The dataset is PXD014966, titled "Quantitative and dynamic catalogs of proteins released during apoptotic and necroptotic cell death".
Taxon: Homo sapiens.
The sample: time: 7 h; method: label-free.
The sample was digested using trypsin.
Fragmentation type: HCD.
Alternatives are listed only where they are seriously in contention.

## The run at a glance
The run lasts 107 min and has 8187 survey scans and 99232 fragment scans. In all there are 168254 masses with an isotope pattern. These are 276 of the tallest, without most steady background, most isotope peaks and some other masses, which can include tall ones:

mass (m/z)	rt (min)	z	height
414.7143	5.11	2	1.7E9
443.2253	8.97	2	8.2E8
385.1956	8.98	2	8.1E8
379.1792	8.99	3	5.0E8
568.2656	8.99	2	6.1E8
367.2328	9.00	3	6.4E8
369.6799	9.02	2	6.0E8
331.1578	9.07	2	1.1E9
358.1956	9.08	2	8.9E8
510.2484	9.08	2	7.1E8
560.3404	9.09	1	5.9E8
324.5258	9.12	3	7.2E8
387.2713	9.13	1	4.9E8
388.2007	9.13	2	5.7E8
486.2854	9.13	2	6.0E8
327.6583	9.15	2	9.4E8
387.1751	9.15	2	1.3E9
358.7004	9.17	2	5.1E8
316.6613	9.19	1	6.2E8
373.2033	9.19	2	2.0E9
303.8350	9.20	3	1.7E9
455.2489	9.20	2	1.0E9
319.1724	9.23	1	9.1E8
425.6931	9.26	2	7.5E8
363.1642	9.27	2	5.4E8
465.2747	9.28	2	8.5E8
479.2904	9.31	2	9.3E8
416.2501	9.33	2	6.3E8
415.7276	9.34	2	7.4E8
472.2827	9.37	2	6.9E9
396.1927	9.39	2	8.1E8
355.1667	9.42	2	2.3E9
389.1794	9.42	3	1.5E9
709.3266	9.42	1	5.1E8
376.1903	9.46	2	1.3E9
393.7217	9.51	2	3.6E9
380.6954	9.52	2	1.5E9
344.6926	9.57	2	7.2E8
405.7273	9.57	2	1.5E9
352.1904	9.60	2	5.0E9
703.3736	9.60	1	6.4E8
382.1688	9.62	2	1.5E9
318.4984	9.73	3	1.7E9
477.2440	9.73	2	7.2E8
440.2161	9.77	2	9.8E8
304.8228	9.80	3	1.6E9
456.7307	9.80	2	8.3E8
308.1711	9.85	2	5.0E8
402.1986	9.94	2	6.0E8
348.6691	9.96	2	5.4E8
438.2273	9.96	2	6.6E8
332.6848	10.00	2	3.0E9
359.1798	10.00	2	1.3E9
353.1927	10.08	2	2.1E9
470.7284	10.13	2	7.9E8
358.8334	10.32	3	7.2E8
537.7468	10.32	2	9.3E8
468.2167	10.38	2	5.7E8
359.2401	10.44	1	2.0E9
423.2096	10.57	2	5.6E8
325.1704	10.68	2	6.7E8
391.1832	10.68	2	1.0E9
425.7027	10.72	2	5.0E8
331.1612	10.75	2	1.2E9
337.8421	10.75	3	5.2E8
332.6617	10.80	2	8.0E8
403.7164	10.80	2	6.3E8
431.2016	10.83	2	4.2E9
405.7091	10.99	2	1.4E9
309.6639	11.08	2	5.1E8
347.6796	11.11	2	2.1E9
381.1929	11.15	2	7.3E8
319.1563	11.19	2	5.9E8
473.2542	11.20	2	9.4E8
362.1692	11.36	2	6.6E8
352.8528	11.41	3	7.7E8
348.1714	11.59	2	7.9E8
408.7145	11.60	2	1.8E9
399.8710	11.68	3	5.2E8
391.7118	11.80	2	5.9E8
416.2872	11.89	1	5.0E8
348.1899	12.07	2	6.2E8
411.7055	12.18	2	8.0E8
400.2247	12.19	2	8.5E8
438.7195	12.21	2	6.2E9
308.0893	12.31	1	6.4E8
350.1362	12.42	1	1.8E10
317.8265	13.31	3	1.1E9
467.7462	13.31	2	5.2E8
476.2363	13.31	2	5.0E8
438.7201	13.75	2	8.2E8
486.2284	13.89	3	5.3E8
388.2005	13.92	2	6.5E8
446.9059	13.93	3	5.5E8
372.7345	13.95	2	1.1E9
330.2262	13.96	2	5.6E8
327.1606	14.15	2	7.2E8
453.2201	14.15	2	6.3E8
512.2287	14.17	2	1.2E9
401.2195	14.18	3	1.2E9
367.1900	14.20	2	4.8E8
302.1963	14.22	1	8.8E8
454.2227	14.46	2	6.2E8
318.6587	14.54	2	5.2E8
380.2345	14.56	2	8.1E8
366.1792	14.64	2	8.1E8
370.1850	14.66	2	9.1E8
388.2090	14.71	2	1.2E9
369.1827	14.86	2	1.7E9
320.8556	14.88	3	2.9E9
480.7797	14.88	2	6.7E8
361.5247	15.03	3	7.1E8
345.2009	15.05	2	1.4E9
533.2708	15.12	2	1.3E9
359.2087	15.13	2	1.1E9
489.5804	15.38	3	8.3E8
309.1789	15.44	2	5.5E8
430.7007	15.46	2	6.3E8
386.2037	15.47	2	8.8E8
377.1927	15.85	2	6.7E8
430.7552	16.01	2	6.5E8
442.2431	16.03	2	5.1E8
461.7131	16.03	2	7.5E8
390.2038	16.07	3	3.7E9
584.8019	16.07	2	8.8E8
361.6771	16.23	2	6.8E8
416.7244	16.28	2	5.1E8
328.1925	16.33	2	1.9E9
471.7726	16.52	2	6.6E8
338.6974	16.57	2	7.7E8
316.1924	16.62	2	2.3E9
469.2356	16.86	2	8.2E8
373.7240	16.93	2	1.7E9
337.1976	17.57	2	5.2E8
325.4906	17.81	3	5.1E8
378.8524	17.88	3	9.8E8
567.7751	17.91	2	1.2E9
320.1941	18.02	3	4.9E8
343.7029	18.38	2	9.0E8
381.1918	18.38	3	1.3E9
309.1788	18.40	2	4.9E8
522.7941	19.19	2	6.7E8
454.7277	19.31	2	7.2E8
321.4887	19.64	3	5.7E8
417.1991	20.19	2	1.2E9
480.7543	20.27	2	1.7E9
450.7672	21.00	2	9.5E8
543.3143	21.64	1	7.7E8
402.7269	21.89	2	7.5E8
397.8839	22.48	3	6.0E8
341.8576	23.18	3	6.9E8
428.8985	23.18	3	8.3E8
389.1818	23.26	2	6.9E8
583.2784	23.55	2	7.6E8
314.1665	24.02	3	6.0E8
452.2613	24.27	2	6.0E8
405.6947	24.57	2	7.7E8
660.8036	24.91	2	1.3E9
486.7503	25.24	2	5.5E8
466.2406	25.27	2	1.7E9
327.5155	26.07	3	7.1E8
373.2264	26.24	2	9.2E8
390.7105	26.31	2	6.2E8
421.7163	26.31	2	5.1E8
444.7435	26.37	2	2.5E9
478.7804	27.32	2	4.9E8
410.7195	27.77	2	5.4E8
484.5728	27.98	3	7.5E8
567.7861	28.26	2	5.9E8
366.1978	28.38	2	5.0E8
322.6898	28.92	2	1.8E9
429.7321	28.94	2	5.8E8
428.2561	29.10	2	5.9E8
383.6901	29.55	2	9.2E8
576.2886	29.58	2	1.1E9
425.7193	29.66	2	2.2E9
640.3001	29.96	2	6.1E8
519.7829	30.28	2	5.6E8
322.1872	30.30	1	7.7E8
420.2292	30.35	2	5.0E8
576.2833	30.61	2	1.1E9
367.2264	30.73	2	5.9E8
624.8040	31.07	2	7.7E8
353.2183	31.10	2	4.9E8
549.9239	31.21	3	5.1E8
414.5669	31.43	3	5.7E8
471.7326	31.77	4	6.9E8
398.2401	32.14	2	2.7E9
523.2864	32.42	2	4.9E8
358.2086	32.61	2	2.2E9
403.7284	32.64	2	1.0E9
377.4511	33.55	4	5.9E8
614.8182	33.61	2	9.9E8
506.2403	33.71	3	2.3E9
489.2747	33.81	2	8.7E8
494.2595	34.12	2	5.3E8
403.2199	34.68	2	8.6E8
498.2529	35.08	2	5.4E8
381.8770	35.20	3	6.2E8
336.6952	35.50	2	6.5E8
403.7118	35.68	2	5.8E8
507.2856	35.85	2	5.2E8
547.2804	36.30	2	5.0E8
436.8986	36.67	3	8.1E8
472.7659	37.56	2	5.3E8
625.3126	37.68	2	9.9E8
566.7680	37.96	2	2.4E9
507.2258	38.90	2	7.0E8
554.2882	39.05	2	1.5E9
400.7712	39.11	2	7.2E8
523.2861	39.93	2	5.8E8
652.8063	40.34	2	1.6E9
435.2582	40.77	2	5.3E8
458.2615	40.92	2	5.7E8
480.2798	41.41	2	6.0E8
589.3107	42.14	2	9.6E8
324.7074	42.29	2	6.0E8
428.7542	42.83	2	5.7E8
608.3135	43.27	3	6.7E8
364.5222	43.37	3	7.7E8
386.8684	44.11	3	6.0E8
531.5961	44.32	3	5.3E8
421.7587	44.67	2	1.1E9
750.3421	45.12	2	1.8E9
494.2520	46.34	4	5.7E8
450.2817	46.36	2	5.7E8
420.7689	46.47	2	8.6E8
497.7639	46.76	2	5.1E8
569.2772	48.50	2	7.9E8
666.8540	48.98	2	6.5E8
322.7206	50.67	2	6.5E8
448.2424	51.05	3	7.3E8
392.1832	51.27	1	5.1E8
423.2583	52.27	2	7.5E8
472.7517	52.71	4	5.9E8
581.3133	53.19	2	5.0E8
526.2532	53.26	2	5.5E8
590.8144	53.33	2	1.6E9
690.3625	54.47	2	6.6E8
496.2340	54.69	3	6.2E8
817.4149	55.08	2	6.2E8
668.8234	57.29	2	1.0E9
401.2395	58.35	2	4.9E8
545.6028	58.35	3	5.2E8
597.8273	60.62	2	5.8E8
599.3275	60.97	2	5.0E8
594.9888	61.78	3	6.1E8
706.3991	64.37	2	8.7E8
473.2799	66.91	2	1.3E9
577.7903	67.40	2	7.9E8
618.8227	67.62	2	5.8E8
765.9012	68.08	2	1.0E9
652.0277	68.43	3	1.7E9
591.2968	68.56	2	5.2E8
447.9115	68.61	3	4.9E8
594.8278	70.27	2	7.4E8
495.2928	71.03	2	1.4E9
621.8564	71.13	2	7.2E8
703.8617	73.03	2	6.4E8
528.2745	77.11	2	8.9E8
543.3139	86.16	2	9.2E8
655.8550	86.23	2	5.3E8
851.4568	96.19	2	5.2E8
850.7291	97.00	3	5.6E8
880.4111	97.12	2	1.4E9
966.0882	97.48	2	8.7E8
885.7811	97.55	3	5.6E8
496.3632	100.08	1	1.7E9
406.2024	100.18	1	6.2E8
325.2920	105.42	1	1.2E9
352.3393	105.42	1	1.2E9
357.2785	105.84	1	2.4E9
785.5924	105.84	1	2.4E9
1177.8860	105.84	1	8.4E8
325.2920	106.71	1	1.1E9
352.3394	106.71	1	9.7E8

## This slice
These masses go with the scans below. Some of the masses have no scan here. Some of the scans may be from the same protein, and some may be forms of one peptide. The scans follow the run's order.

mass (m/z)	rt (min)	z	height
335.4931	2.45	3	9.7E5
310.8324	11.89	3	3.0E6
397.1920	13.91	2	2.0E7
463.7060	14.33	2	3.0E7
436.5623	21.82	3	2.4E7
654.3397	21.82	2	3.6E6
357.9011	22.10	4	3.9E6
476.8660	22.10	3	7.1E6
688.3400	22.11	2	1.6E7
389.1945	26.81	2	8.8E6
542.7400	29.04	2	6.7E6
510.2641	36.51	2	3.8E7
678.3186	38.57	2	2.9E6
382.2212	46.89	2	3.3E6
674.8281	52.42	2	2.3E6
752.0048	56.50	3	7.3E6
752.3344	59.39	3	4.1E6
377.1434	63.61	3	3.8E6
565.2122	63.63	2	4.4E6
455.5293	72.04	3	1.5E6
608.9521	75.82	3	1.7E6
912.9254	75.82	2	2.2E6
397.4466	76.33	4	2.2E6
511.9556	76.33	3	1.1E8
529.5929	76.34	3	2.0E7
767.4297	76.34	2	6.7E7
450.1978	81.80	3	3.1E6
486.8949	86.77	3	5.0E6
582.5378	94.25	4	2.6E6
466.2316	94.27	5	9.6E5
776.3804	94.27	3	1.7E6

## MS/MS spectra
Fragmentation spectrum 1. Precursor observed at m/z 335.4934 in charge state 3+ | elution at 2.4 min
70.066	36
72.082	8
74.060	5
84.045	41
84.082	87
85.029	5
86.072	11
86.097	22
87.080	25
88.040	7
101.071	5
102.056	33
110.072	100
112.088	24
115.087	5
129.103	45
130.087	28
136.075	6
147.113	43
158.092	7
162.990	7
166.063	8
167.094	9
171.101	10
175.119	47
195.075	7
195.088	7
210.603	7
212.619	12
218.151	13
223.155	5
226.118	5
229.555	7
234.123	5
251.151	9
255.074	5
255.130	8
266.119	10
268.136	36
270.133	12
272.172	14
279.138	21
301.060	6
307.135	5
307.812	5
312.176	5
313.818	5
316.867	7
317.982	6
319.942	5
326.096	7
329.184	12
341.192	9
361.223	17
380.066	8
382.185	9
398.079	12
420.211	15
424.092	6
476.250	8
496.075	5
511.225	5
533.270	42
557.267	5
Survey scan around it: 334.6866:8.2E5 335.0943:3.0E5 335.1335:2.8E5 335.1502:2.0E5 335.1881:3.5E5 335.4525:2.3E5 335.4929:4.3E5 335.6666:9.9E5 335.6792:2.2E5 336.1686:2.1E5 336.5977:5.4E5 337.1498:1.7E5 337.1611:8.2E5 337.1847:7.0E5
Fragment assignments:
74.06	y(1)++
84.05	Imm-E-H2O
84.08	Imm-K-NH3
102.06	a(1)
112.09	Imm-R-NH3
129.10	y(1)-H2O
130.09	y(1)-NH3
147.11	y(1)
218.15	y(2)
268.14	b(2)-H2O
329.18	y(3)-H2O
382.19	b(3)-H2O
511.23	b(4)-H2O
Putative peptide: ERNEEEAK
Conf.: 75%
Protein: Serine/Arginine-related protein 53 (RSRC1, Q96IZ7), if the peptide is right

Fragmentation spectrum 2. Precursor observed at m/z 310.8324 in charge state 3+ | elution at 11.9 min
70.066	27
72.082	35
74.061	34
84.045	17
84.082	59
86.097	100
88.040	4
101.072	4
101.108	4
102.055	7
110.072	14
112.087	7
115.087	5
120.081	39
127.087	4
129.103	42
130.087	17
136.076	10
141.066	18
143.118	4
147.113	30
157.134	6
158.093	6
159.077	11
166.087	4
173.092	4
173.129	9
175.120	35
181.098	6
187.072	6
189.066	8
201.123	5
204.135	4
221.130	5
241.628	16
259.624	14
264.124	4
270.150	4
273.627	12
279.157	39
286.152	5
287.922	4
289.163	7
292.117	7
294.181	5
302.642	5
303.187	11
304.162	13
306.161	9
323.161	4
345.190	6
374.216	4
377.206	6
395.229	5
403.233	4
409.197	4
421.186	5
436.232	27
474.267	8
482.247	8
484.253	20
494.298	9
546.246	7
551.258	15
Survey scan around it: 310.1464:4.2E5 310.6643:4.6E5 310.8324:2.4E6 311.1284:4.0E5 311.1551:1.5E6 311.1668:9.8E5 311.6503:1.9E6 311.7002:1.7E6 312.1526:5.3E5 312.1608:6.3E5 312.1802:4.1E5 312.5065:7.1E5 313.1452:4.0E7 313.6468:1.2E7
Fragment assignments:
72.08	Imm-V
74.06	Imm-T
86.10	Imm-L/I
110.07	Imm-H
112.09	Imm-R-NH3
157.13	a(2)
158.09	y(1)-NH3
175.12	y(1)
241.63	y(4)-CH4SO++
273.63	y(4)++
323.16	y(5)++
345.19	y(3)-CH4SO
482.25	y(4)-CH4SO
546.25	y(4)
Putative peptide: LATVHM[+15.9949]SR
Conf.: 95%
Protein: Putative lipid scramblase CLPTM1 (CLPTM1, O96005)

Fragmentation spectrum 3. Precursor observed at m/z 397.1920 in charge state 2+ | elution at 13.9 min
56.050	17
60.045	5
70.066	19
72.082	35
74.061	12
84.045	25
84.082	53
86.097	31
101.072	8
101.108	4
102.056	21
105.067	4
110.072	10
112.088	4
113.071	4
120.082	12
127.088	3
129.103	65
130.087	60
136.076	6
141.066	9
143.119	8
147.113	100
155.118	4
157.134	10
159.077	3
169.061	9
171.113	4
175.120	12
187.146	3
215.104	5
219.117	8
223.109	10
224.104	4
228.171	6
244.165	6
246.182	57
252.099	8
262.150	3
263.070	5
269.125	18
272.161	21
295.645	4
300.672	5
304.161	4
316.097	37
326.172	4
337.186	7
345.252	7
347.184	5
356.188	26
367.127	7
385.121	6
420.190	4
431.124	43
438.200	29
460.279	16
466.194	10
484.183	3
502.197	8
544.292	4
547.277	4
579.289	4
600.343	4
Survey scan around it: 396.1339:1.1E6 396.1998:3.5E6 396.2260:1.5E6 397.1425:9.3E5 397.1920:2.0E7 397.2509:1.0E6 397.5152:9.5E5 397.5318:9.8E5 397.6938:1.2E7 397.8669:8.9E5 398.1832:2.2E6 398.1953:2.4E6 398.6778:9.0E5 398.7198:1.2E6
Fragment assignments:
72.08	Imm-V
84.05	Imm-E-H2O
84.08	Imm-K-NH3
101.11	Imm-K
102.06	a(1)
129.10	y(1)-H2O
130.09	y(1)-NH3
147.11	y(1)
159.08	a(2)
169.06	b(2)-H2O
215.10	internal DV
228.17	y(2)-H2O
246.18	y(2)
263.07	internal M[+15.9949]D
272.16	y(5)-CH4SO++
295.65	y(5)-NH3++
304.16	y(5)++
316.10	b(3)-H2O
345.25	y(3)
431.12	b(4)-H2O
460.28	y(4)
Putative peptide: EGM[+15.9949]DVVK
Conf.: 99%
Protein: Peptidyl-prolyl cis-trans isomerase F, mitochondrial (PPIF, P30405)

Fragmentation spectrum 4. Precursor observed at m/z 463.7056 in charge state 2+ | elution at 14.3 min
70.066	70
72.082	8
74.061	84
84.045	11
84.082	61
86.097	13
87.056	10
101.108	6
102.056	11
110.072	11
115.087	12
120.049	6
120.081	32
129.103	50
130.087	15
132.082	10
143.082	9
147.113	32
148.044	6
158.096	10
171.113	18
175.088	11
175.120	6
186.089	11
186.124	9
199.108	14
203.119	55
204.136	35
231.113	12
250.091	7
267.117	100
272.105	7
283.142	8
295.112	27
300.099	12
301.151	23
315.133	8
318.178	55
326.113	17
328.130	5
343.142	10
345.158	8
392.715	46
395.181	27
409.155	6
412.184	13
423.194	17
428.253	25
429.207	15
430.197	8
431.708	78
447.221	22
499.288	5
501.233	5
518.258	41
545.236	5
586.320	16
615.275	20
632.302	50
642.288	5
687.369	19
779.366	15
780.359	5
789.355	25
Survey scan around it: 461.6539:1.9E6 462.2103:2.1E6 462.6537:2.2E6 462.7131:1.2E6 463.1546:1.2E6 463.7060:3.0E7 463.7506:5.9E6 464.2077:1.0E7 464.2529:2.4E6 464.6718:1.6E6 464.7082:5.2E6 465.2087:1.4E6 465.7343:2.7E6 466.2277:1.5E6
Fragment assignments:
84.05	Imm-E-H2O
84.08	Imm-K-NH3
87.06	Imm-N
101.11	Imm-K
102.06	Imm-E
120.05	a(1)
120.08	Imm-F
129.10	y(1)-H2O
130.09	y(1)-NH3
147.11	y(1)
186.12	y(2)-H2O
204.14	y(2)
231.11	b(2)-CH4SO
267.12	a(2)
295.11	b(2)
301.15	y(3)-NH3
315.13	internal NAE
318.18	y(3)
345.16	b(3)-CH4SO
409.16	b(3)
429.21	y(4)-H2O
430.20	y(4)-NH3
431.71	precursor-CH4SO++
447.22	y(4)
501.23	y(5)-NH3
518.26	y(5)
545.24	b(5)-CH4SO
615.28	y(6)-NH3
632.30	y(6)
779.37	y(7)
Putative peptide: M[+15.9949]FNAENGK
Conf.: 99%
Protein: Transaldolase (TALDO1, P37837)
Looks chimeric with: AAPTSAPPSK/2 at m/z 463.75, with b(2) 143.08, y(4) 428.25, y(5) 499.29, y(6) 586.32, y(7) 687.37

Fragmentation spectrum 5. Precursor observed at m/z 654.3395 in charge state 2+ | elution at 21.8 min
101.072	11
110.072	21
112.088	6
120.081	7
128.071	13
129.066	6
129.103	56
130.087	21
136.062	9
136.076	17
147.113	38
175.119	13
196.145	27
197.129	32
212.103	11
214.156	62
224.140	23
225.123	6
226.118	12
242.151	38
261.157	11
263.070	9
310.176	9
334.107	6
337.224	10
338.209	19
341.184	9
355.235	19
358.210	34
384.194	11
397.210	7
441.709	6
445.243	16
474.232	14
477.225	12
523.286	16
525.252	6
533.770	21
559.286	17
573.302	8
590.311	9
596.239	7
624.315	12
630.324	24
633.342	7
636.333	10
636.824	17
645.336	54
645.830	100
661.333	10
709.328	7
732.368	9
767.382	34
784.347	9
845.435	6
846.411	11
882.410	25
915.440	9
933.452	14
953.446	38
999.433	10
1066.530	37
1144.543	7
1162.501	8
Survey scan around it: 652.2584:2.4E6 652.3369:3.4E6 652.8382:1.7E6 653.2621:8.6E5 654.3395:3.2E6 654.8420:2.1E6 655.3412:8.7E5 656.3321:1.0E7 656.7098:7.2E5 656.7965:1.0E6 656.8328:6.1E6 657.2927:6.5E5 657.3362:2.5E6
Fragment assignments:
101.07	a(1)
110.07	Imm-H
129.10	y(1)-H2O
130.09	y(1)-NH3
147.11	y(1)
212.10	internal PN
214.16	a(2)
224.14	b(2)-H2O
225.12	b(2)-NH3
242.15	b(2)
261.16	y(2)
337.22	b(3)-H2O
338.21	b(3)-NH3
341.18	y(3)-NH3
355.24	b(3)
358.21	y(3)
384.19	y(7)++
441.71	y(8)++
445.24	y(4)
477.23	y(9)++
523.29	b(5)-H2O
525.25	y(10)-NH3++
533.77	y(10)++
559.29	y(5)
590.31	y(11)++
630.32	y(6)
645.34	precursor-H2O++
645.83	precursor-NH3++
661.33	b(6)-NH3
732.37	b(7)-NH3
767.38	y(7)
845.44	b(8)-H2O
846.41	b(8)-NH3
882.41	y(8)
933.45	b(9)-NH3
953.45	y(9)
1066.53	y(10)
1144.54	b(11)-NH3
Putative peptide: QLLADHANSPNK
Conf.: 99%
Protein: Trifunctional enzyme subunit alpha, mitochondrial (HADHA, P40939)

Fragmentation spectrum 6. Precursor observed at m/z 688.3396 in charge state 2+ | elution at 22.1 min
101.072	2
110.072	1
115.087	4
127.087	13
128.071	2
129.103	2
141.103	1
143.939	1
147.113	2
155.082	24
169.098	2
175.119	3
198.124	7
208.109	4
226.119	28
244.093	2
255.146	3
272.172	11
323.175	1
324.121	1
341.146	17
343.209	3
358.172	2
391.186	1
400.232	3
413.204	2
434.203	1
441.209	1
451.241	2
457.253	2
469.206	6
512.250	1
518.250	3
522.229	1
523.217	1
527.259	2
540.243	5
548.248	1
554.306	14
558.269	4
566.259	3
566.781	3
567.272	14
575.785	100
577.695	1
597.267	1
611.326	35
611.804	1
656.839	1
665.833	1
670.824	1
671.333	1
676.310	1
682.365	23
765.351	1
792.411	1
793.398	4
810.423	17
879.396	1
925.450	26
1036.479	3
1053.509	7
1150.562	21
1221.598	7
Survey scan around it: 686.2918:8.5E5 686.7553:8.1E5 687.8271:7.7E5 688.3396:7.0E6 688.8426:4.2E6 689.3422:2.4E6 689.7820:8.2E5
Fragment assignments:
101.07	Imm-Q
127.09	a(2)
141.10	internal PA-CO
155.08	b(2)
169.10	internal PA
175.12	y(1)
198.12	a(3)
208.11	b(3)-H2O
226.12	b(3)
244.09	internal QD
255.15	y(2)-NH3
272.17	y(2)
323.18	b(4)
341.15	internal PQD
343.21	y(3)
400.23	y(4)
434.20	b(5)-NH3
457.25	y(5)
469.21	internal PQDQ
518.25	y(11)-H2O++
527.26	y(11)++
540.24	internal PQDQA
548.25	b(6)-H2O
554.31	y(6)
566.26	b(6)
566.78	y(12)-H2O++
567.27	y(12)-NH3++
575.79	y(12)++
597.27	internal PQDQAG
611.33	y(7)
676.31	b(7)-H2O
682.37	y(8)
765.35	b(8)
793.40	y(9)-NH3
810.42	y(9)
925.45	y(10)
1036.48	y(11)-NH3
1053.51	y(11)
1150.56	y(12)
1221.60	y(13)
Putative peptide: GPAPQDQAGPGGAPR
Conf.: 99%
Protein: Putative lipid scramblase CLPTM1 (CLPTM1, O96005)

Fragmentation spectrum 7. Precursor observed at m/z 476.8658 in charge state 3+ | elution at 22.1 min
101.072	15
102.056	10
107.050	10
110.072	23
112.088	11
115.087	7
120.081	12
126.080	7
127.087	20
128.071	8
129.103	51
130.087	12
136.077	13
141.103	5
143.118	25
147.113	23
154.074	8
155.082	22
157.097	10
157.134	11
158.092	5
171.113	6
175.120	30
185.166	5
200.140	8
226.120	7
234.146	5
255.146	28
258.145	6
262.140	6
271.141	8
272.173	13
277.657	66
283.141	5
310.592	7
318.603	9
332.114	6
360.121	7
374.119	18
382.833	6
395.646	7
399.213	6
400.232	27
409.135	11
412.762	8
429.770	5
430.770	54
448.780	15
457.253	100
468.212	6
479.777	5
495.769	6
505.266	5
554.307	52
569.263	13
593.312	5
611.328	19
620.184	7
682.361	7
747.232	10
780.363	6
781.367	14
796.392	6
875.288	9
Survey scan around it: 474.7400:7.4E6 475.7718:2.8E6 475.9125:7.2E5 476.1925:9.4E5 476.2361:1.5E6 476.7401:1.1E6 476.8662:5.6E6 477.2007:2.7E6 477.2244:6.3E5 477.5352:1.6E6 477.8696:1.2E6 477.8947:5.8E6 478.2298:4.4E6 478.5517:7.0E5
Relative to scan 6, the neutral mass is about 52.91 Da heavier. The peaks in common include that scan's b(3), y(1), y(2), y(4), y(5), y(6), y(7) and y(8).
Fragment assignments:
101.07	Imm-Q
112.09	Imm-R-NH3
127.09	a(2)
155.08	b(2)
158.09	y(1)-NH3
175.12	y(1)
226.12	b(3)
255.15	y(2)-NH3
272.17	y(2)
277.66	y(6)++
283.14	internal AGPG
400.23	y(4)
457.25	y(5)
554.31	y(6)
611.33	y(7)
682.36	y(8)
747.23	b(7)
875.29	b(9)
Putative peptide: GPAPQDQAGPGGAPR with an iron(III) ion in place of three protons (+52.911 Da); the site is not settled
Conf.: 90%
Protein: Putative lipid scramblase CLPTM1 (CLPTM1, O96005)

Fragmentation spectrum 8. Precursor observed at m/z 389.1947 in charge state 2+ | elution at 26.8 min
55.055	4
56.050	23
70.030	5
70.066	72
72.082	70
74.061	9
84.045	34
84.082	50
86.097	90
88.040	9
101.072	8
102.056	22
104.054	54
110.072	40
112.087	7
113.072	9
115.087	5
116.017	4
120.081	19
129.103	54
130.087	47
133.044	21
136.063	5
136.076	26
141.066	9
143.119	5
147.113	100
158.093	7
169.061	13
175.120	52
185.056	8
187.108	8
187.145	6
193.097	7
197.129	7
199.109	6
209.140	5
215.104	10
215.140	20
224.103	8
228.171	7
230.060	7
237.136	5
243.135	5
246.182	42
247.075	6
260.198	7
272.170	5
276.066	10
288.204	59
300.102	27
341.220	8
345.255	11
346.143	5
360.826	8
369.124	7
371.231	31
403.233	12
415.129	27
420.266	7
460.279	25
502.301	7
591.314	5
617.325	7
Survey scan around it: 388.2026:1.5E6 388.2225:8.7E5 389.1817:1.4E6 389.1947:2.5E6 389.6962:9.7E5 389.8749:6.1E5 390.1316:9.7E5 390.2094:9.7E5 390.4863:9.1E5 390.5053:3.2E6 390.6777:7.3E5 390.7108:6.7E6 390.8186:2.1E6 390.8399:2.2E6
Compared with scan 3, this peptide measures about 15.99 Da lighter. Shared peaks include scan 3's y(1), y(2) and y(4).
Fragment assignments:
72.08	Imm-V
84.05	Imm-E-H2O
84.08	Imm-K-NH3
88.04	Imm-D
102.06	a(1)
104.05	Imm-M
129.10	y(1)-H2O
130.09	y(1)-NH3
147.11	y(1)
169.06	b(2)-H2O
228.17	y(2)-H2O
246.18	y(2)
300.10	b(3)-H2O
346.14	internal MDV
415.13	b(4)-H2O
460.28	y(4)
591.31	y(5)
Putative peptide: EGMDVVK
Conf.: 99%
Protein: Peptidyl-prolyl cis-trans isomerase F, mitochondrial (PPIF, P30405)

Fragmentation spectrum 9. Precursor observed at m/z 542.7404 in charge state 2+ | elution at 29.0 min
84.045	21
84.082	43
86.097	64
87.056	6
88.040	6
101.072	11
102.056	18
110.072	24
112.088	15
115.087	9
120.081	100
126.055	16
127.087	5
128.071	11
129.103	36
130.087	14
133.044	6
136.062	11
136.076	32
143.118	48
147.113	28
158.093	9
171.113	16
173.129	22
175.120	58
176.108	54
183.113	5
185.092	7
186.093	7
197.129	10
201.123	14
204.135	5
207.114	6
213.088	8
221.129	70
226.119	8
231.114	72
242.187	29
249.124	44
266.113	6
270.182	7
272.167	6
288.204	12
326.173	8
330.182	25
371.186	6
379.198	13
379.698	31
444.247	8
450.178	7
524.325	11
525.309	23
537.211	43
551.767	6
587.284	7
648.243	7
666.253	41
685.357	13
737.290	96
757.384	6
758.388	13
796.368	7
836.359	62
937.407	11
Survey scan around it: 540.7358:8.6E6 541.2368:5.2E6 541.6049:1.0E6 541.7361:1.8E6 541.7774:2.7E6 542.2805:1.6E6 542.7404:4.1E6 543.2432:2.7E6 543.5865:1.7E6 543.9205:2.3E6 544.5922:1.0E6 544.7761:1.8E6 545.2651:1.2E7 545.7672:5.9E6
Fragment assignments:
84.05	Imm-E-H2O
88.04	Imm-D
102.06	Imm-E
112.09	Imm-R-NH3
120.08	Imm-F
133.04	Imm-C(cam)
143.12	internal VA-CO
158.09	y(1)-NH3
171.11	internal VA
173.13	internal TV-CO
175.12	y(1)
183.11	internal TV-H2O
201.12	internal TV
221.13	a(2)
231.11	b(2)-H2O
249.12	b(2)
330.18	b(3)-H2O
450.18	y(3)
537.21	y(4)
648.24	y(5)-H2O
666.25	y(5)
737.29	y(6)
836.36	y(7)
937.41	y(8)
Putative peptide: FTVAESC[+57.0215]DR
Conf.: 99%
Protein: Transducin-like enhancer protein 3 (TLE3, Q04726)

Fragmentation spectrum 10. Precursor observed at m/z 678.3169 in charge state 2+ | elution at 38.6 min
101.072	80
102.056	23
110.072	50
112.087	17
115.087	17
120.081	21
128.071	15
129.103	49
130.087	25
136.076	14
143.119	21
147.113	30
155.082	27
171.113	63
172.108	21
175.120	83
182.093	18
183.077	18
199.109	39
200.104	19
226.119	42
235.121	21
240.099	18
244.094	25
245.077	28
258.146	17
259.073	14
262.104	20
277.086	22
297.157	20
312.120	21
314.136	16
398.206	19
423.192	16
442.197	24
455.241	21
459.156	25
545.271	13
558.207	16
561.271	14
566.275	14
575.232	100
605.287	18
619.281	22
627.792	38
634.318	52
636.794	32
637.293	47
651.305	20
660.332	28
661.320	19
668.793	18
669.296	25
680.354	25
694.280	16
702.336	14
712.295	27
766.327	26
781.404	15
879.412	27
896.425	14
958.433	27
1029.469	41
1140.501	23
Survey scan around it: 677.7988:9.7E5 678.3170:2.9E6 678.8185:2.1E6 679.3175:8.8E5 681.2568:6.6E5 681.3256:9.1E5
Fragment assignments:
101.07	Imm-Q
102.06	Imm-E
110.07	Imm-H
120.08	Imm-F
171.11	a(2)
199.11	b(2)
244.09	y(2)-H2O
245.08	y(2)-NH3
262.10	y(2)
297.16	internal PQA
314.14	internal PSE
398.21	b(4)
442.20	internal PSEQ
455.24	internal AFVH
545.27	b(5)
558.21	y(5)-NH3
575.23	y(5)
619.28	y(11)-NH3++
627.79	y(11)++
680.35	internal PQAFVH
694.28	y(6)-H2O
712.30	y(6)
781.40	b(7)
958.43	y(8)
1029.47	y(9)
1140.50	y(10)-NH3
Putative peptide: TPQAFVHPSEQD
Conf.: 99%
Protein: tRNA (guanine(6)-N(2))-methyltransferase THUMP3 (THUMPD3, Q9BV44)

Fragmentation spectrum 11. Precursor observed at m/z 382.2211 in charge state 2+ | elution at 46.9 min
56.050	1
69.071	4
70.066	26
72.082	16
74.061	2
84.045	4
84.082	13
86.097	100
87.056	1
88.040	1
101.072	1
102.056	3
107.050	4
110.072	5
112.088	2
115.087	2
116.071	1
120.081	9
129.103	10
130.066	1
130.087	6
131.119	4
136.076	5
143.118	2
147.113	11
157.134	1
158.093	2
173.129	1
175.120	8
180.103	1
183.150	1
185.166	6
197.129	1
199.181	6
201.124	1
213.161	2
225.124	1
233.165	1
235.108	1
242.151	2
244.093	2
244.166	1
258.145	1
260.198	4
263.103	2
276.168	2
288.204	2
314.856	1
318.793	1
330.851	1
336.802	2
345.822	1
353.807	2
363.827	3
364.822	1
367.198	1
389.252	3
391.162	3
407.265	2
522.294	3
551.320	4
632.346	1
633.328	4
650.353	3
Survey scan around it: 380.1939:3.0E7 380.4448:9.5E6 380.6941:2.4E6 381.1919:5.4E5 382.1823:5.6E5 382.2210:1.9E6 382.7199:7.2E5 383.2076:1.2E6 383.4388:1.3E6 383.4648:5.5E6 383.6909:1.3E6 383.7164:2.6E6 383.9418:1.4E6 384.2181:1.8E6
Fragment assignments:
84.08	Imm-K-NH3
86.10	Imm-L/I
88.04	Imm-D
120.08	Imm-F
129.10	y(1)-H2O
130.09	y(1)-NH3
147.11	y(1)
157.13	a(2)
235.11	internal DF-CO
242.15	b(3)
260.20	y(2)
263.10	internal DF
407.27	y(3)
522.29	y(4)
Putative peptide: AIGDFLK
Conf.: 55%
Could also be: IAGFEVK, 30%
Protein: Proto-oncogene Wnt-3 (WNT3, P56703) (or a close relative), if the peptide is right

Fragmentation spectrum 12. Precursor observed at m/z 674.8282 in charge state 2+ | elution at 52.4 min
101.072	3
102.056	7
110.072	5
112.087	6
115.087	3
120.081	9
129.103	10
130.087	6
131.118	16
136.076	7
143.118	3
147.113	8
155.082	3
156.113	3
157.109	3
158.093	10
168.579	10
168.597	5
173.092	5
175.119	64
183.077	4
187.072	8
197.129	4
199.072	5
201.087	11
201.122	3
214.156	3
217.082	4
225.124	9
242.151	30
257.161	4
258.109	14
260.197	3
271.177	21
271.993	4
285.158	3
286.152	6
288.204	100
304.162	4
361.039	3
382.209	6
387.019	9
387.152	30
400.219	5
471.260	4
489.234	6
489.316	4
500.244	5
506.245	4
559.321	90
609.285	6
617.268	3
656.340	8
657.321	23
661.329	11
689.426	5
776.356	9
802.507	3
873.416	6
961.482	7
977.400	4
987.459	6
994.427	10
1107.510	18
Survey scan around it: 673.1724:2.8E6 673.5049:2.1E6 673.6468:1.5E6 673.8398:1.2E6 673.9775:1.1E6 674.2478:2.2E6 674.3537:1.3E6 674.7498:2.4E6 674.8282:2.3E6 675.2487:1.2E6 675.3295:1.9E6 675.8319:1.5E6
Fragment assignments: none made
Putative peptide: unassigned

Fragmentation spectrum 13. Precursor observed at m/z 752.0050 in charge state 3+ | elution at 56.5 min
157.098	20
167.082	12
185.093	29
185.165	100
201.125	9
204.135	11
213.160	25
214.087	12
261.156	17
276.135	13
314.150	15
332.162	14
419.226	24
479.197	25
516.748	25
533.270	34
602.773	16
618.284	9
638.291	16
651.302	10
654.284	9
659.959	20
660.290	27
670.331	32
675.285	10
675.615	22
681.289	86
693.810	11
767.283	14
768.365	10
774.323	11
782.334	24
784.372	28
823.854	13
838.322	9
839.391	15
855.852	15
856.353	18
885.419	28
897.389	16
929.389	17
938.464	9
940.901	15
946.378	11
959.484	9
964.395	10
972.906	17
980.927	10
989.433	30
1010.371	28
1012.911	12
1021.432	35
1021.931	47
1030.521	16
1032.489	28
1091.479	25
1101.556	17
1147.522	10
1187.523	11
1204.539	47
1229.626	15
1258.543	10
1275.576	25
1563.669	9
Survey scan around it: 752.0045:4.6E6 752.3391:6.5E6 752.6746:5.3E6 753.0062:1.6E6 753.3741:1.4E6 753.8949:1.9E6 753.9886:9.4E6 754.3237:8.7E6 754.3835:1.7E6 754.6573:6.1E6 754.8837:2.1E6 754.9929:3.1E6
Fragment assignments:
157.10	internal PS-CO
167.08	internal PS-H2O
185.09	internal PS
185.17	a(2)
204.14	y(2)
213.16	b(2)
261.16	y(3)
314.15	internal PSF-H2O
332.16	internal PSF
419.23	y(5)
479.20	internal PSFM[+15.9949]
516.75	y(10)++
533.27	y(6)
602.77	y(12)++
638.29	y(13)++
670.33	y(7)
681.29	y(19)+++
693.81	y(14)-NH3++
767.28	internal PSFM[+15.9949]C[+57.0215]Q
782.33	y(15)++
784.37	y(8)
823.85	y(16)-CH4SO++
855.85	y(16)++
856.35	y(16)++ isotope
885.42	y(9)
897.39	y(17)-CH4SO++
929.39	y(17)++
940.90	y(18)-CH4SO++
964.40	y(18)-NH3++
972.91	y(18)++
989.43	y(19)-CH4SO++
1012.91	y(19)-NH3++
1021.43	y(19)++
1021.93	y(19)++ isotope
1032.49	y(10)
1147.52	y(11)
1204.54	y(12)
1258.54	y(13)-NH3
1275.58	y(13)
1563.67	y(15)
Putative peptide: VIPSFM[+15.9949]C[+57.0215]QAGDFTNHNGTGGK
Conf.: 99%
Protein: Peptidyl-prolyl cis-trans isomerase F, mitochondrial (PPIF, P30405)

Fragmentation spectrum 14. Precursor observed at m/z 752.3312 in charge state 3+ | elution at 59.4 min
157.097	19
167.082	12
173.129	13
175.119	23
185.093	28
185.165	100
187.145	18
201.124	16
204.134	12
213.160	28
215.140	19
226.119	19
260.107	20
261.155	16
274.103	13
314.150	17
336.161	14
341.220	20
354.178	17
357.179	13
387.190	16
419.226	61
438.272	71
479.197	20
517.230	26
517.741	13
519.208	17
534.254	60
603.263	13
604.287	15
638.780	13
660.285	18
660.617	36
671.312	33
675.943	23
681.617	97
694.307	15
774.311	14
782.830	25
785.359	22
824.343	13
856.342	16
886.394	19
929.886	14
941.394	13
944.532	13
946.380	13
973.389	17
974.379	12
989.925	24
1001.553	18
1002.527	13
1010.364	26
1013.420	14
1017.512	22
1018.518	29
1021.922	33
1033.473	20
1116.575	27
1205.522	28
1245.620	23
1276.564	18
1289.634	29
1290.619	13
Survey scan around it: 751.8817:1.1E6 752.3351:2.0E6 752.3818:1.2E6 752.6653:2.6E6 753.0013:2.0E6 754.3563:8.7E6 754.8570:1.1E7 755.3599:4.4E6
Relative to scan 13, this peptide measures about 0.98 Da heavier. Recurring here: scan 13's b(2), y(2), y(3) and y(5). Moved by the same mass: scan 13's y(6) to 534.25, y(7) to 671.31, y(8) to 785.36, y(9) to 886.39, y(10) to 1033.47.
Fragment assignments:
157.10	internal PS-CO
167.08	internal PS-H2O
185.09	internal PS
185.17	a(2)
204.13	y(2)
213.16	b(2)
261.16	y(3)
274.10	internal N[+0.9840]GT
336.16	y(7)++
419.23	y(5)
479.20	internal PSFM[+15.9949]
517.23	y(10)++
534.25	y(6)
603.26	y(12)++
638.78	y(13)++
671.31	y(7)
681.62	y(19)+++
694.31	y(14)-NH3++
774.31	y(15)-NH3++
782.83	y(15)++
785.36	y(8)
824.34	y(16)-CH4SO++
856.34	y(16)++
886.39	y(9)
929.89	y(17)++
941.39	y(18)-CH4SO++
973.39	y(18)++
989.93	y(19)-CH4SO++
1013.42	y(19)-NH3++
1021.92	y(19)++
1033.47	y(10)
1205.52	y(12)
1276.56	y(13)
Putative peptide: VIPSFM[+15.9949]C[+57.0215]QAGDFTNHN[+0.9840]GTGGK
Conf.: 98%
Protein: Peptidyl-prolyl cis-trans isomerase F, mitochondrial (PPIF, P30405)

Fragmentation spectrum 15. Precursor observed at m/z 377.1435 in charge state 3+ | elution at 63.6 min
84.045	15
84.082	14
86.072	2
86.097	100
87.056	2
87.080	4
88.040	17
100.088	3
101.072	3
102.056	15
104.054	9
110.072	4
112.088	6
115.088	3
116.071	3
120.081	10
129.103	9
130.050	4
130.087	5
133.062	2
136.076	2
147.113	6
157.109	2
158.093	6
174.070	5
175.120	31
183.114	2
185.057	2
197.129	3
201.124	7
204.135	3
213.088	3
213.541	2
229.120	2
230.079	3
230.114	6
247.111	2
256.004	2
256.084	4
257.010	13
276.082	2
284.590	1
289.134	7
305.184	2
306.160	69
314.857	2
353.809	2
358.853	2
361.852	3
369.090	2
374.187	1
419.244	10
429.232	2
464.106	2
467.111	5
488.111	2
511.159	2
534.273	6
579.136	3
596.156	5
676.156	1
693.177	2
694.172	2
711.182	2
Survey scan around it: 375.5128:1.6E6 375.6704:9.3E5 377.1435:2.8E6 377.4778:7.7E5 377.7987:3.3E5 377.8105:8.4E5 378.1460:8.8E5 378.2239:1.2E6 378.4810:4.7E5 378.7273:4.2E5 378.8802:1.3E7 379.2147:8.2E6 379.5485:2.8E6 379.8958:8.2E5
Fragment assignments:
84.05	Imm-E-H2O
86.10	Imm-L/I
87.06	Imm-N
88.04	Imm-D
102.06	Imm-E
104.05	Imm-M
112.09	Imm-R-NH3
157.11	y(1)-H2O
158.09	y(1)-NH3
175.12	y(1)
201.12	internal DI-CO
229.12	internal DI
289.13	y(2)-NH3
306.16	y(2)
419.24	y(3)
467.11	b(4)
534.27	y(4)
596.16	b(5)
693.18	b(6)-H2O
711.18	b(6)
Putative peptide: DNLAEDIMR, carrying an iron(III) ion in place of three protons (+52.911 Da) at an undetermined site
Conf.: 90%
Protein: Vimentin (VIM, P08670)

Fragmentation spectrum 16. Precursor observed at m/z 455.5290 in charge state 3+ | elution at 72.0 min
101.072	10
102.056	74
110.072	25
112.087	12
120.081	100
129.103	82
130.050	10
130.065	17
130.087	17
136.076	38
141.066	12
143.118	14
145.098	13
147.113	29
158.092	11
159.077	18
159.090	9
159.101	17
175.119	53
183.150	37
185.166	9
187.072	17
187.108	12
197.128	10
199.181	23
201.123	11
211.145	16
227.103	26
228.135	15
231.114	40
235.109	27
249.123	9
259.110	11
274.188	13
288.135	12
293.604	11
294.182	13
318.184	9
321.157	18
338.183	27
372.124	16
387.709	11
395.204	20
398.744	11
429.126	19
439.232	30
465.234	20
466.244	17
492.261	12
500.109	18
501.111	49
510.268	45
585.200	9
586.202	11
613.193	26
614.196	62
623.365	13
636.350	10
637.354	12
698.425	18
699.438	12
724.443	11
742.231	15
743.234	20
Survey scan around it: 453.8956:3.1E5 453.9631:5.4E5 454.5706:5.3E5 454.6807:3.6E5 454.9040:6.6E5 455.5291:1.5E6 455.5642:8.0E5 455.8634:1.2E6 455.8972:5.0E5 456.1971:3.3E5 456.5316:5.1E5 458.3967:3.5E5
Fragment assignments:
102.06	Imm-E
112.09	Imm-R-NH3
136.08	Imm-Y
158.09	y(1)-NH3
175.12	y(1)
321.16	y(2)-NH3
338.18	y(2)
439.23	y(3)
492.26	y(4)-H2O
500.11	b(4)
510.27	y(4)
613.19	b(5)
742.23	b(6)
Putative peptide: M[+15.9949]ALDIEIATYR + an iron(III) ion in place of three protons (+52.911 Da) (site open)
Conf.: 90%
Protein: Vimentin (VIM, P08670) (or a close relative)

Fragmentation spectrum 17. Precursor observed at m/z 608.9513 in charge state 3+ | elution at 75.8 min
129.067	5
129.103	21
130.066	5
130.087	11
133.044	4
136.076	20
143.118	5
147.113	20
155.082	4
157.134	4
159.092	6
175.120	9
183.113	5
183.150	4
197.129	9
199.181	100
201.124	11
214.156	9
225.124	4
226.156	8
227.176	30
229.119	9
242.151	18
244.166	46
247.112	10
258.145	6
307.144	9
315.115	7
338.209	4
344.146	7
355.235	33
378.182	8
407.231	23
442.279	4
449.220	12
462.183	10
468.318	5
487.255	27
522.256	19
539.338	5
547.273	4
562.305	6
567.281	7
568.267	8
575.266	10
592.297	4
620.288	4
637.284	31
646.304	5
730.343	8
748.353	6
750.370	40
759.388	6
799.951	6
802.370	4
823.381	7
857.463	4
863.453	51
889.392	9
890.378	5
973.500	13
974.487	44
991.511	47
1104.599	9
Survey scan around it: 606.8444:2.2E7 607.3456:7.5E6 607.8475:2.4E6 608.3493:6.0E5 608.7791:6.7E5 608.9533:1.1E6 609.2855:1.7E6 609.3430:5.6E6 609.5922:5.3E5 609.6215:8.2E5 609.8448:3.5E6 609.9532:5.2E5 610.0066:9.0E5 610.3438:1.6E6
Fragment assignments:
129.10	y(1)-H2O
130.09	y(1)-NH3
133.04	Imm-C(cam)
147.11	y(1)
155.08	b(2)
307.14	y(2)
315.12	b(3)
378.18	y(3)
449.22	y(4)
462.18	b(4)
547.27	a(5)
562.31	y(5)
575.27	b(5)
646.30	b(6)
759.39	y(7)-CH4SO
823.38	y(7)
889.39	b(9)
Putative peptide: PGC[+57.0215]FIAGADINM[+15.9949]LAAC[+57.0215]K
Conf.: 90%
Protein: Trifunctional enzyme subunit alpha, mitochondrial (HADHA, P40939)

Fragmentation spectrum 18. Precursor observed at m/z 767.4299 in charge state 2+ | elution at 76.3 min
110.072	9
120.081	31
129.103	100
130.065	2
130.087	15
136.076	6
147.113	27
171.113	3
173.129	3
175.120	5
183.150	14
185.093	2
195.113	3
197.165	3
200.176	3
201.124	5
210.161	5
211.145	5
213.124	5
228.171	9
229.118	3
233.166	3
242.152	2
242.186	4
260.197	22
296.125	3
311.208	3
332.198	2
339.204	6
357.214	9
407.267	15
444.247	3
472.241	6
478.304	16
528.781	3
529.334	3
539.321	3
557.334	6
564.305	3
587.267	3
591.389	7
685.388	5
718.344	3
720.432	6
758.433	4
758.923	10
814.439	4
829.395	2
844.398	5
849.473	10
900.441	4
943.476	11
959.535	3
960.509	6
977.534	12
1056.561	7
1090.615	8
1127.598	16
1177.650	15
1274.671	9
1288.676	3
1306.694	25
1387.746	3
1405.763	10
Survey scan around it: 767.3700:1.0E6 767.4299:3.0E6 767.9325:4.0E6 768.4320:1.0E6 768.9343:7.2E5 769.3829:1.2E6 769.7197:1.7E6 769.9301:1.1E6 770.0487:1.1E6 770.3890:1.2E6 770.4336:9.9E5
Fragment assignments:
120.08	Imm-F
129.10	y(1)-H2O
130.09	y(1)-NH3
147.11	y(1)
173.13	internal SL-CO
200.18	a(2)
201.12	internal SL
210.16	b(2)-H2O
211.15	b(2)-NH3
228.17	b(2)
229.12	internal VE
242.15	internal LQ
242.19	y(2)-H2O
260.20	y(2)
332.20	internal IAF
339.20	b(3)-H2O
357.21	b(3)
407.27	y(3)
444.25	b(4)
472.24	b(8)++
478.30	y(4)
528.78	b(9)++
529.33	a(5)
539.32	b(5)-H2O
557.33	b(5)
564.31	b(10)++
591.39	y(5)
685.39	b(6)
720.43	y(6)
758.43	precursor-H2O++
758.92	precursor-NH3++
814.44	b(7)
849.47	y(7)
943.48	b(8)
960.51	y(8)-NH3
977.53	y(8)
1056.56	b(9)
1090.62	y(9)
1127.60	b(10)
1177.65	y(10)
1274.67	b(11)
1288.68	y(11)-H2O
1306.69	y(11)
1387.75	b(12)
1405.76	y(12)
Putative peptide: KVESLQEEIAFLK
Conf.: 99%
Protein: Vimentin (VIM, P08670)

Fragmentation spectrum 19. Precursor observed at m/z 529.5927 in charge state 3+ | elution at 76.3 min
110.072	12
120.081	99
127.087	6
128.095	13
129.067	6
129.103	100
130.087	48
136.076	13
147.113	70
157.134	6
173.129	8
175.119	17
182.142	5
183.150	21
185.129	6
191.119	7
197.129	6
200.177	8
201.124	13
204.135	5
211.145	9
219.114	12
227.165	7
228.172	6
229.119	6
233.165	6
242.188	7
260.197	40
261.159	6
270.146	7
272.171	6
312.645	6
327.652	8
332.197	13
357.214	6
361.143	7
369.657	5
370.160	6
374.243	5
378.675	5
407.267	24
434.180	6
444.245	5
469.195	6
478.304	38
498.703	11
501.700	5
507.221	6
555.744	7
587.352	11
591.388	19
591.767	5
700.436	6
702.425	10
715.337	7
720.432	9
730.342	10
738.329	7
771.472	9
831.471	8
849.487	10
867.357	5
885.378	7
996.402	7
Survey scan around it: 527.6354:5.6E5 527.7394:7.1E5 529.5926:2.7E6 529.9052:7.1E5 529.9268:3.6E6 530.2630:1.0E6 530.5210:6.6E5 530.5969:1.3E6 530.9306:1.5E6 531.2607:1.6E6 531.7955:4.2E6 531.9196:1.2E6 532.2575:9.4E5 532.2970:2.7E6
Fragment assignments: none made
Putative peptide: not identified

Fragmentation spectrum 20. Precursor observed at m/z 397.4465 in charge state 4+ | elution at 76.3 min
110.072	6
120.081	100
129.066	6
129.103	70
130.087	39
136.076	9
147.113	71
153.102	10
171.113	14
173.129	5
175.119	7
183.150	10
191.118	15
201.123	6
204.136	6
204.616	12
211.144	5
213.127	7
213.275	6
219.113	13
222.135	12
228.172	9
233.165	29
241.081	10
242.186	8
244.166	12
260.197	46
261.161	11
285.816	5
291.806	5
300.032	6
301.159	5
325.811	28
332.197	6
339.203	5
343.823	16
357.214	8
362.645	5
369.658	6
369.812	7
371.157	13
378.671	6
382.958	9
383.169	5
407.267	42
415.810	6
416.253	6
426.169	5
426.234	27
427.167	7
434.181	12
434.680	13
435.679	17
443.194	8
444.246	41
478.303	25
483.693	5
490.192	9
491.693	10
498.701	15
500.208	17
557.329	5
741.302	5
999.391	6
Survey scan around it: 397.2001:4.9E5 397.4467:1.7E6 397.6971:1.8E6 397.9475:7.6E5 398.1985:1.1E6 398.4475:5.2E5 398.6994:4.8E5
Compared with scan 18, the neutral mass is about 52.91 Da heavier. The peaks in common include that scan's b(2), b(3), b(4), b(5), y(1), y(2), y(3) and y(4). Moved by the same mass, divided by the ion's charge: scan 18's b(8)++ to 498.70.
Fragment assignments:
120.08	Imm-F
129.10	y(1)-H2O
130.09	y(1)-NH3
147.11	y(1)
173.13	internal SL-CO
191.12	internal AF-CO
201.12	internal SL
204.14	y(3)++
211.14	b(2)-NH3
219.11	internal AF
228.17	b(2)
233.17	internal FL-CO
242.19	y(2)-H2O
260.20	y(2)
261.16	internal FL
332.20	internal IAF
339.20	b(3)-H2O
357.21	b(3)
407.27	y(3)
416.25	a(4)
426.23	b(4)-H2O
434.18	b(7)++
434.68	b(7)++ isotope
444.25	b(4)
478.30	y(4)
498.70	b(8)++
557.33	b(5)
Putative peptide: KVESLQEEIAFLK + an iron(III) ion in place of three protons (+52.911 Da) (site open)
Conf.: 90%
Protein: Vimentin (VIM, P08670)

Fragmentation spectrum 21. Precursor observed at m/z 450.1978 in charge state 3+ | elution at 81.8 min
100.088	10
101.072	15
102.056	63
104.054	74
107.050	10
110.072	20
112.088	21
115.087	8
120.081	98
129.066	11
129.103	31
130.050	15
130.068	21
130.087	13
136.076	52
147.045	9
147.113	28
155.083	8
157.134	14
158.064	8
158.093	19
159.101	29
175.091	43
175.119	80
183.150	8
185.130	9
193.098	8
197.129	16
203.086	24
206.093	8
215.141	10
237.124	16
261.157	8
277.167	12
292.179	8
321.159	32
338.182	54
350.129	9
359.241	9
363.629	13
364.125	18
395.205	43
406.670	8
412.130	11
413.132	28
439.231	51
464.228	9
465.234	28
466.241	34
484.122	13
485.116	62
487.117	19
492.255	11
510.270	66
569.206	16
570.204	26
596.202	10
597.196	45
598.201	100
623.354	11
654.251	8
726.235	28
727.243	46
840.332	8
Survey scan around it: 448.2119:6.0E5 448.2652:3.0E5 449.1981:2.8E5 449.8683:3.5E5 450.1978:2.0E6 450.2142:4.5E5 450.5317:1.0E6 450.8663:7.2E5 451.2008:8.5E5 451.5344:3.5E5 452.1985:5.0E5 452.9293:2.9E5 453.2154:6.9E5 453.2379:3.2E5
Against scan 16, the neutral mass is about 15.99 Da lighter. Recurring here: scan 16's y(1), y(2), y(3) and y(4). Shifted by that mass: scan 16's b(5) to 597.20, b(6) to 726.24.
Fragment assignments:
102.06	Imm-E
104.05	Imm-M
112.09	Imm-R-NH3
136.08	Imm-Y
158.09	y(1)-NH3
175.09	a(2)
175.12	y(1)
203.09	b(2)
321.16	y(2)-NH3
338.18	y(2)
439.23	y(3)
492.26	y(4)-H2O
510.27	y(4)
597.20	b(5)
623.35	y(5)
726.24	b(6)
Putative peptide: MALDIEIATYR plus an iron(III) ion in place of three protons (+52.911 Da), site not determined
Conf.: 90%
Protein: Vimentin (VIM, P08670) (or a close relative)

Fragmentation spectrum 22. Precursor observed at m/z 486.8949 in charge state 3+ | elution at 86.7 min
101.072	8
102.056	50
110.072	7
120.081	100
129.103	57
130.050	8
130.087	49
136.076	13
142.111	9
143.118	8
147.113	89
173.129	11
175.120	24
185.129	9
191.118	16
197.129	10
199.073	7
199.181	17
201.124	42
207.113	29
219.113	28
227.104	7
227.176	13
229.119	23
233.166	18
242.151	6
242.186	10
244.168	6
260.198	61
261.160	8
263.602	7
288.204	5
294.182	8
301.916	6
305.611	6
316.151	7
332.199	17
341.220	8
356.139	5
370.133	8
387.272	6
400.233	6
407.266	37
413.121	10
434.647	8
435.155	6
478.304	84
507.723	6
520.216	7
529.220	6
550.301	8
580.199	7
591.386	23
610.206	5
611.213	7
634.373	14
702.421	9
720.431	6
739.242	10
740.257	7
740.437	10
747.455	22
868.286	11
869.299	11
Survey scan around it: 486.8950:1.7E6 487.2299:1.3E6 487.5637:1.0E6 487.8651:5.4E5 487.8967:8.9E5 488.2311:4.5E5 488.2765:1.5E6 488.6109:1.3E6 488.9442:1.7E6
Fragment assignments: none made
Putative peptide: unknown

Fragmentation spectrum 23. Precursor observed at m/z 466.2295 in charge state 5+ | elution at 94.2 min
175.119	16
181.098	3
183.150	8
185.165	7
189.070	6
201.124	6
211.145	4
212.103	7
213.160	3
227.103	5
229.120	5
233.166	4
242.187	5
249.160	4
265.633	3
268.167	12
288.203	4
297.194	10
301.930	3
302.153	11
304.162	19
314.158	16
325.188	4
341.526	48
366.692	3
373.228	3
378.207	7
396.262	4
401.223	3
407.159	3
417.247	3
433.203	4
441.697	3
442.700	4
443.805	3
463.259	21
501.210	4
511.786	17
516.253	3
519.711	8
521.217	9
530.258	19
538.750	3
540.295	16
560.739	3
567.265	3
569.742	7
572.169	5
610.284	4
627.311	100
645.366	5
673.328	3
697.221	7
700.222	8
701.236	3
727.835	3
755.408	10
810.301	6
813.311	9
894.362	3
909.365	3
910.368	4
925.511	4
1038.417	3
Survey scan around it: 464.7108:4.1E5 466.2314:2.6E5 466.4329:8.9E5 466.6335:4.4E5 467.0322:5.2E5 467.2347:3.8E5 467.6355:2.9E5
Fragment assignments:
175.12	y(1)
183.15	internal PL-CO
185.17	internal LV-CO
189.07	b(2)
201.12	internal VE-CO
211.15	internal PL
212.10	internal GPG
213.16	internal LV
227.10	internal EP
229.12	internal VE
242.19	internal LK
265.63	y(4)++
268.17	internal PLG
302.15	b(3)
304.16	y(2)
314.16	y(5)++
325.19	internal LGPG
341.53	y(9)+++
373.23	a(4)
378.21	y(6)++
396.26	internal PGLK
401.22	b(4)
433.20	y(3)
463.26	y(8)++
511.79	y(9)++
530.26	y(4)
540.30	y(10)++
610.28	y(5)-NH3
627.31	y(5)
645.37	y(12)++
697.22	b(6)
755.41	y(6)
810.30	b(7)
909.37	b(8)
925.51	y(8)
1038.42	b(9)
Putative peptide: MGLVDQLVEPLGPGLKPPEER with an iron(III) ion in place of three protons (+52.911 Da) (unlocalised)
Conf.: 90%
Protein: Trifunctional enzyme subunit alpha, mitochondrial (HADHA, P40939)

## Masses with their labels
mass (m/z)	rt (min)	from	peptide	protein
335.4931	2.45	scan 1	ERNEEEAK (uncertain)	RSRC1, if the peptide is right
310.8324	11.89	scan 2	LATVHM[+15.9949]SR	CLPTM1
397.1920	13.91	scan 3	EGM[+15.9949]DVVK	PPIF
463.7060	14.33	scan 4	M[+15.9949]FNAENGK	TALDO1
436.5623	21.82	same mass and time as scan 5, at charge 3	QLLADHANSPNK	HADHA
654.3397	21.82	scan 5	QLLADHANSPNK	HADHA
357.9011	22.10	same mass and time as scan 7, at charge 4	GPAPQDQAGPGGAPR and an iron(III) ion in place of three protons (+52.911 Da), position not fixed by the fragments	CLPTM1
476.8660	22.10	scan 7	GPAPQDQAGPGGAPR plus an iron(III) ion in place of three protons (+52.911 Da), site not determined	CLPTM1
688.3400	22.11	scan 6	GPAPQDQAGPGGAPR	CLPTM1
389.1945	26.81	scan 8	EGMDVVK	PPIF
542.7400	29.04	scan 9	FTVAESC[+57.0215]DR	TLE3
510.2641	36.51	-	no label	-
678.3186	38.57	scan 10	TPQAFVHPSEQD	THUMPD3
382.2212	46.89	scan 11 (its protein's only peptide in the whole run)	AIGDFLK (uncertain)	WNT3 (or a close relative), if the peptide is right (rests on one peptide)
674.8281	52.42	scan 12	no label	-
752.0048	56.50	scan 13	VIPSFM[+15.9949]C[+57.0215]QAGDFTNHNGTGGK	PPIF
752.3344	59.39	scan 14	VIPSFM[+15.9949]C[+57.0215]QAGDFTNHN[+0.9840]GTGGK	PPIF
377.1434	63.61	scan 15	DNLAEDIMR and an iron(III) ion in place of three protons (+52.911 Da), position not fixed by the fragments	VIM
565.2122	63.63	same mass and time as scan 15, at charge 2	DNLAEDIMR + an iron(III) ion in place of three protons (+52.911 Da) (site open)	VIM
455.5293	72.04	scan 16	M[+15.9949]ALDIEIATYR, carrying an iron(III) ion in place of three protons (+52.911 Da) at an undetermined site	VIM (or a close relative)
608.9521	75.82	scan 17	PGC[+57.0215]FIAGADINM[+15.9949]LAAC[+57.0215]K	HADHA
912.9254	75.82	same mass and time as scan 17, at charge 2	PGC[+57.0215]FIAGADINM[+15.9949]LAAC[+57.0215]K	HADHA
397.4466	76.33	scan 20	KVESLQEEIAFLK with an iron(III) ion in place of three protons (+52.911 Da); the site is not settled	VIM
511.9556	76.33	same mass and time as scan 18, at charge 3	KVESLQEEIAFLK	VIM
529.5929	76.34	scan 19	no label	-
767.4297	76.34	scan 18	KVESLQEEIAFLK	VIM
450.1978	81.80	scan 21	MALDIEIATYR and an iron(III) ion in place of three protons (+52.911 Da), position not fixed by the fragments	VIM (or a close relative)
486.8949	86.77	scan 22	no label	-
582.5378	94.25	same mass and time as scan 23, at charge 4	MGLVDQLVEPLGPGLKPPEER plus an iron(III) ion in place of three protons (+52.911 Da), site not determined	HADHA
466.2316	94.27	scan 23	MGLVDQLVEPLGPGLKPPEER with an iron(III) ion in place of three protons (+52.911 Da); the site is not settled	HADHA
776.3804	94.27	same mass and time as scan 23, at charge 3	MGLVDQLVEPLGPGLKPPEER plus an iron(III) ion in place of three protons (+52.911 Da), site not determined	HADHA

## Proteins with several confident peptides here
- Scans 2, 6 and 7: 2 peptides of Putative lipid scramblase CLPTM1 (CLPTM1, O96005). These scans cover residues 76-90 and 188-195 of its 669 residues.
- Scans 3, 8, 13 and 14: 2 peptides of Peptidyl-prolyl cis-trans isomerase F, mitochondrial (PPIF, P30405). These scans cover residues 98-118 and 176-182 of its 207 residues.
- Scans 5, 17 and 23: 3 peptides of Trifunctional enzyme subunit alpha, mitochondrial (HADHA, P40939). These scans cover residues 95-111, 215-235 and 748-759 of its 763 residues.
- Scans 15, 16, 18, 20 and 21: 3 peptides of Vimentin (VIM, P08670). These scans cover residues 176-184, 223-235 and 391-401 of its 466 residues. 1 of the peptides could also come from a close relative.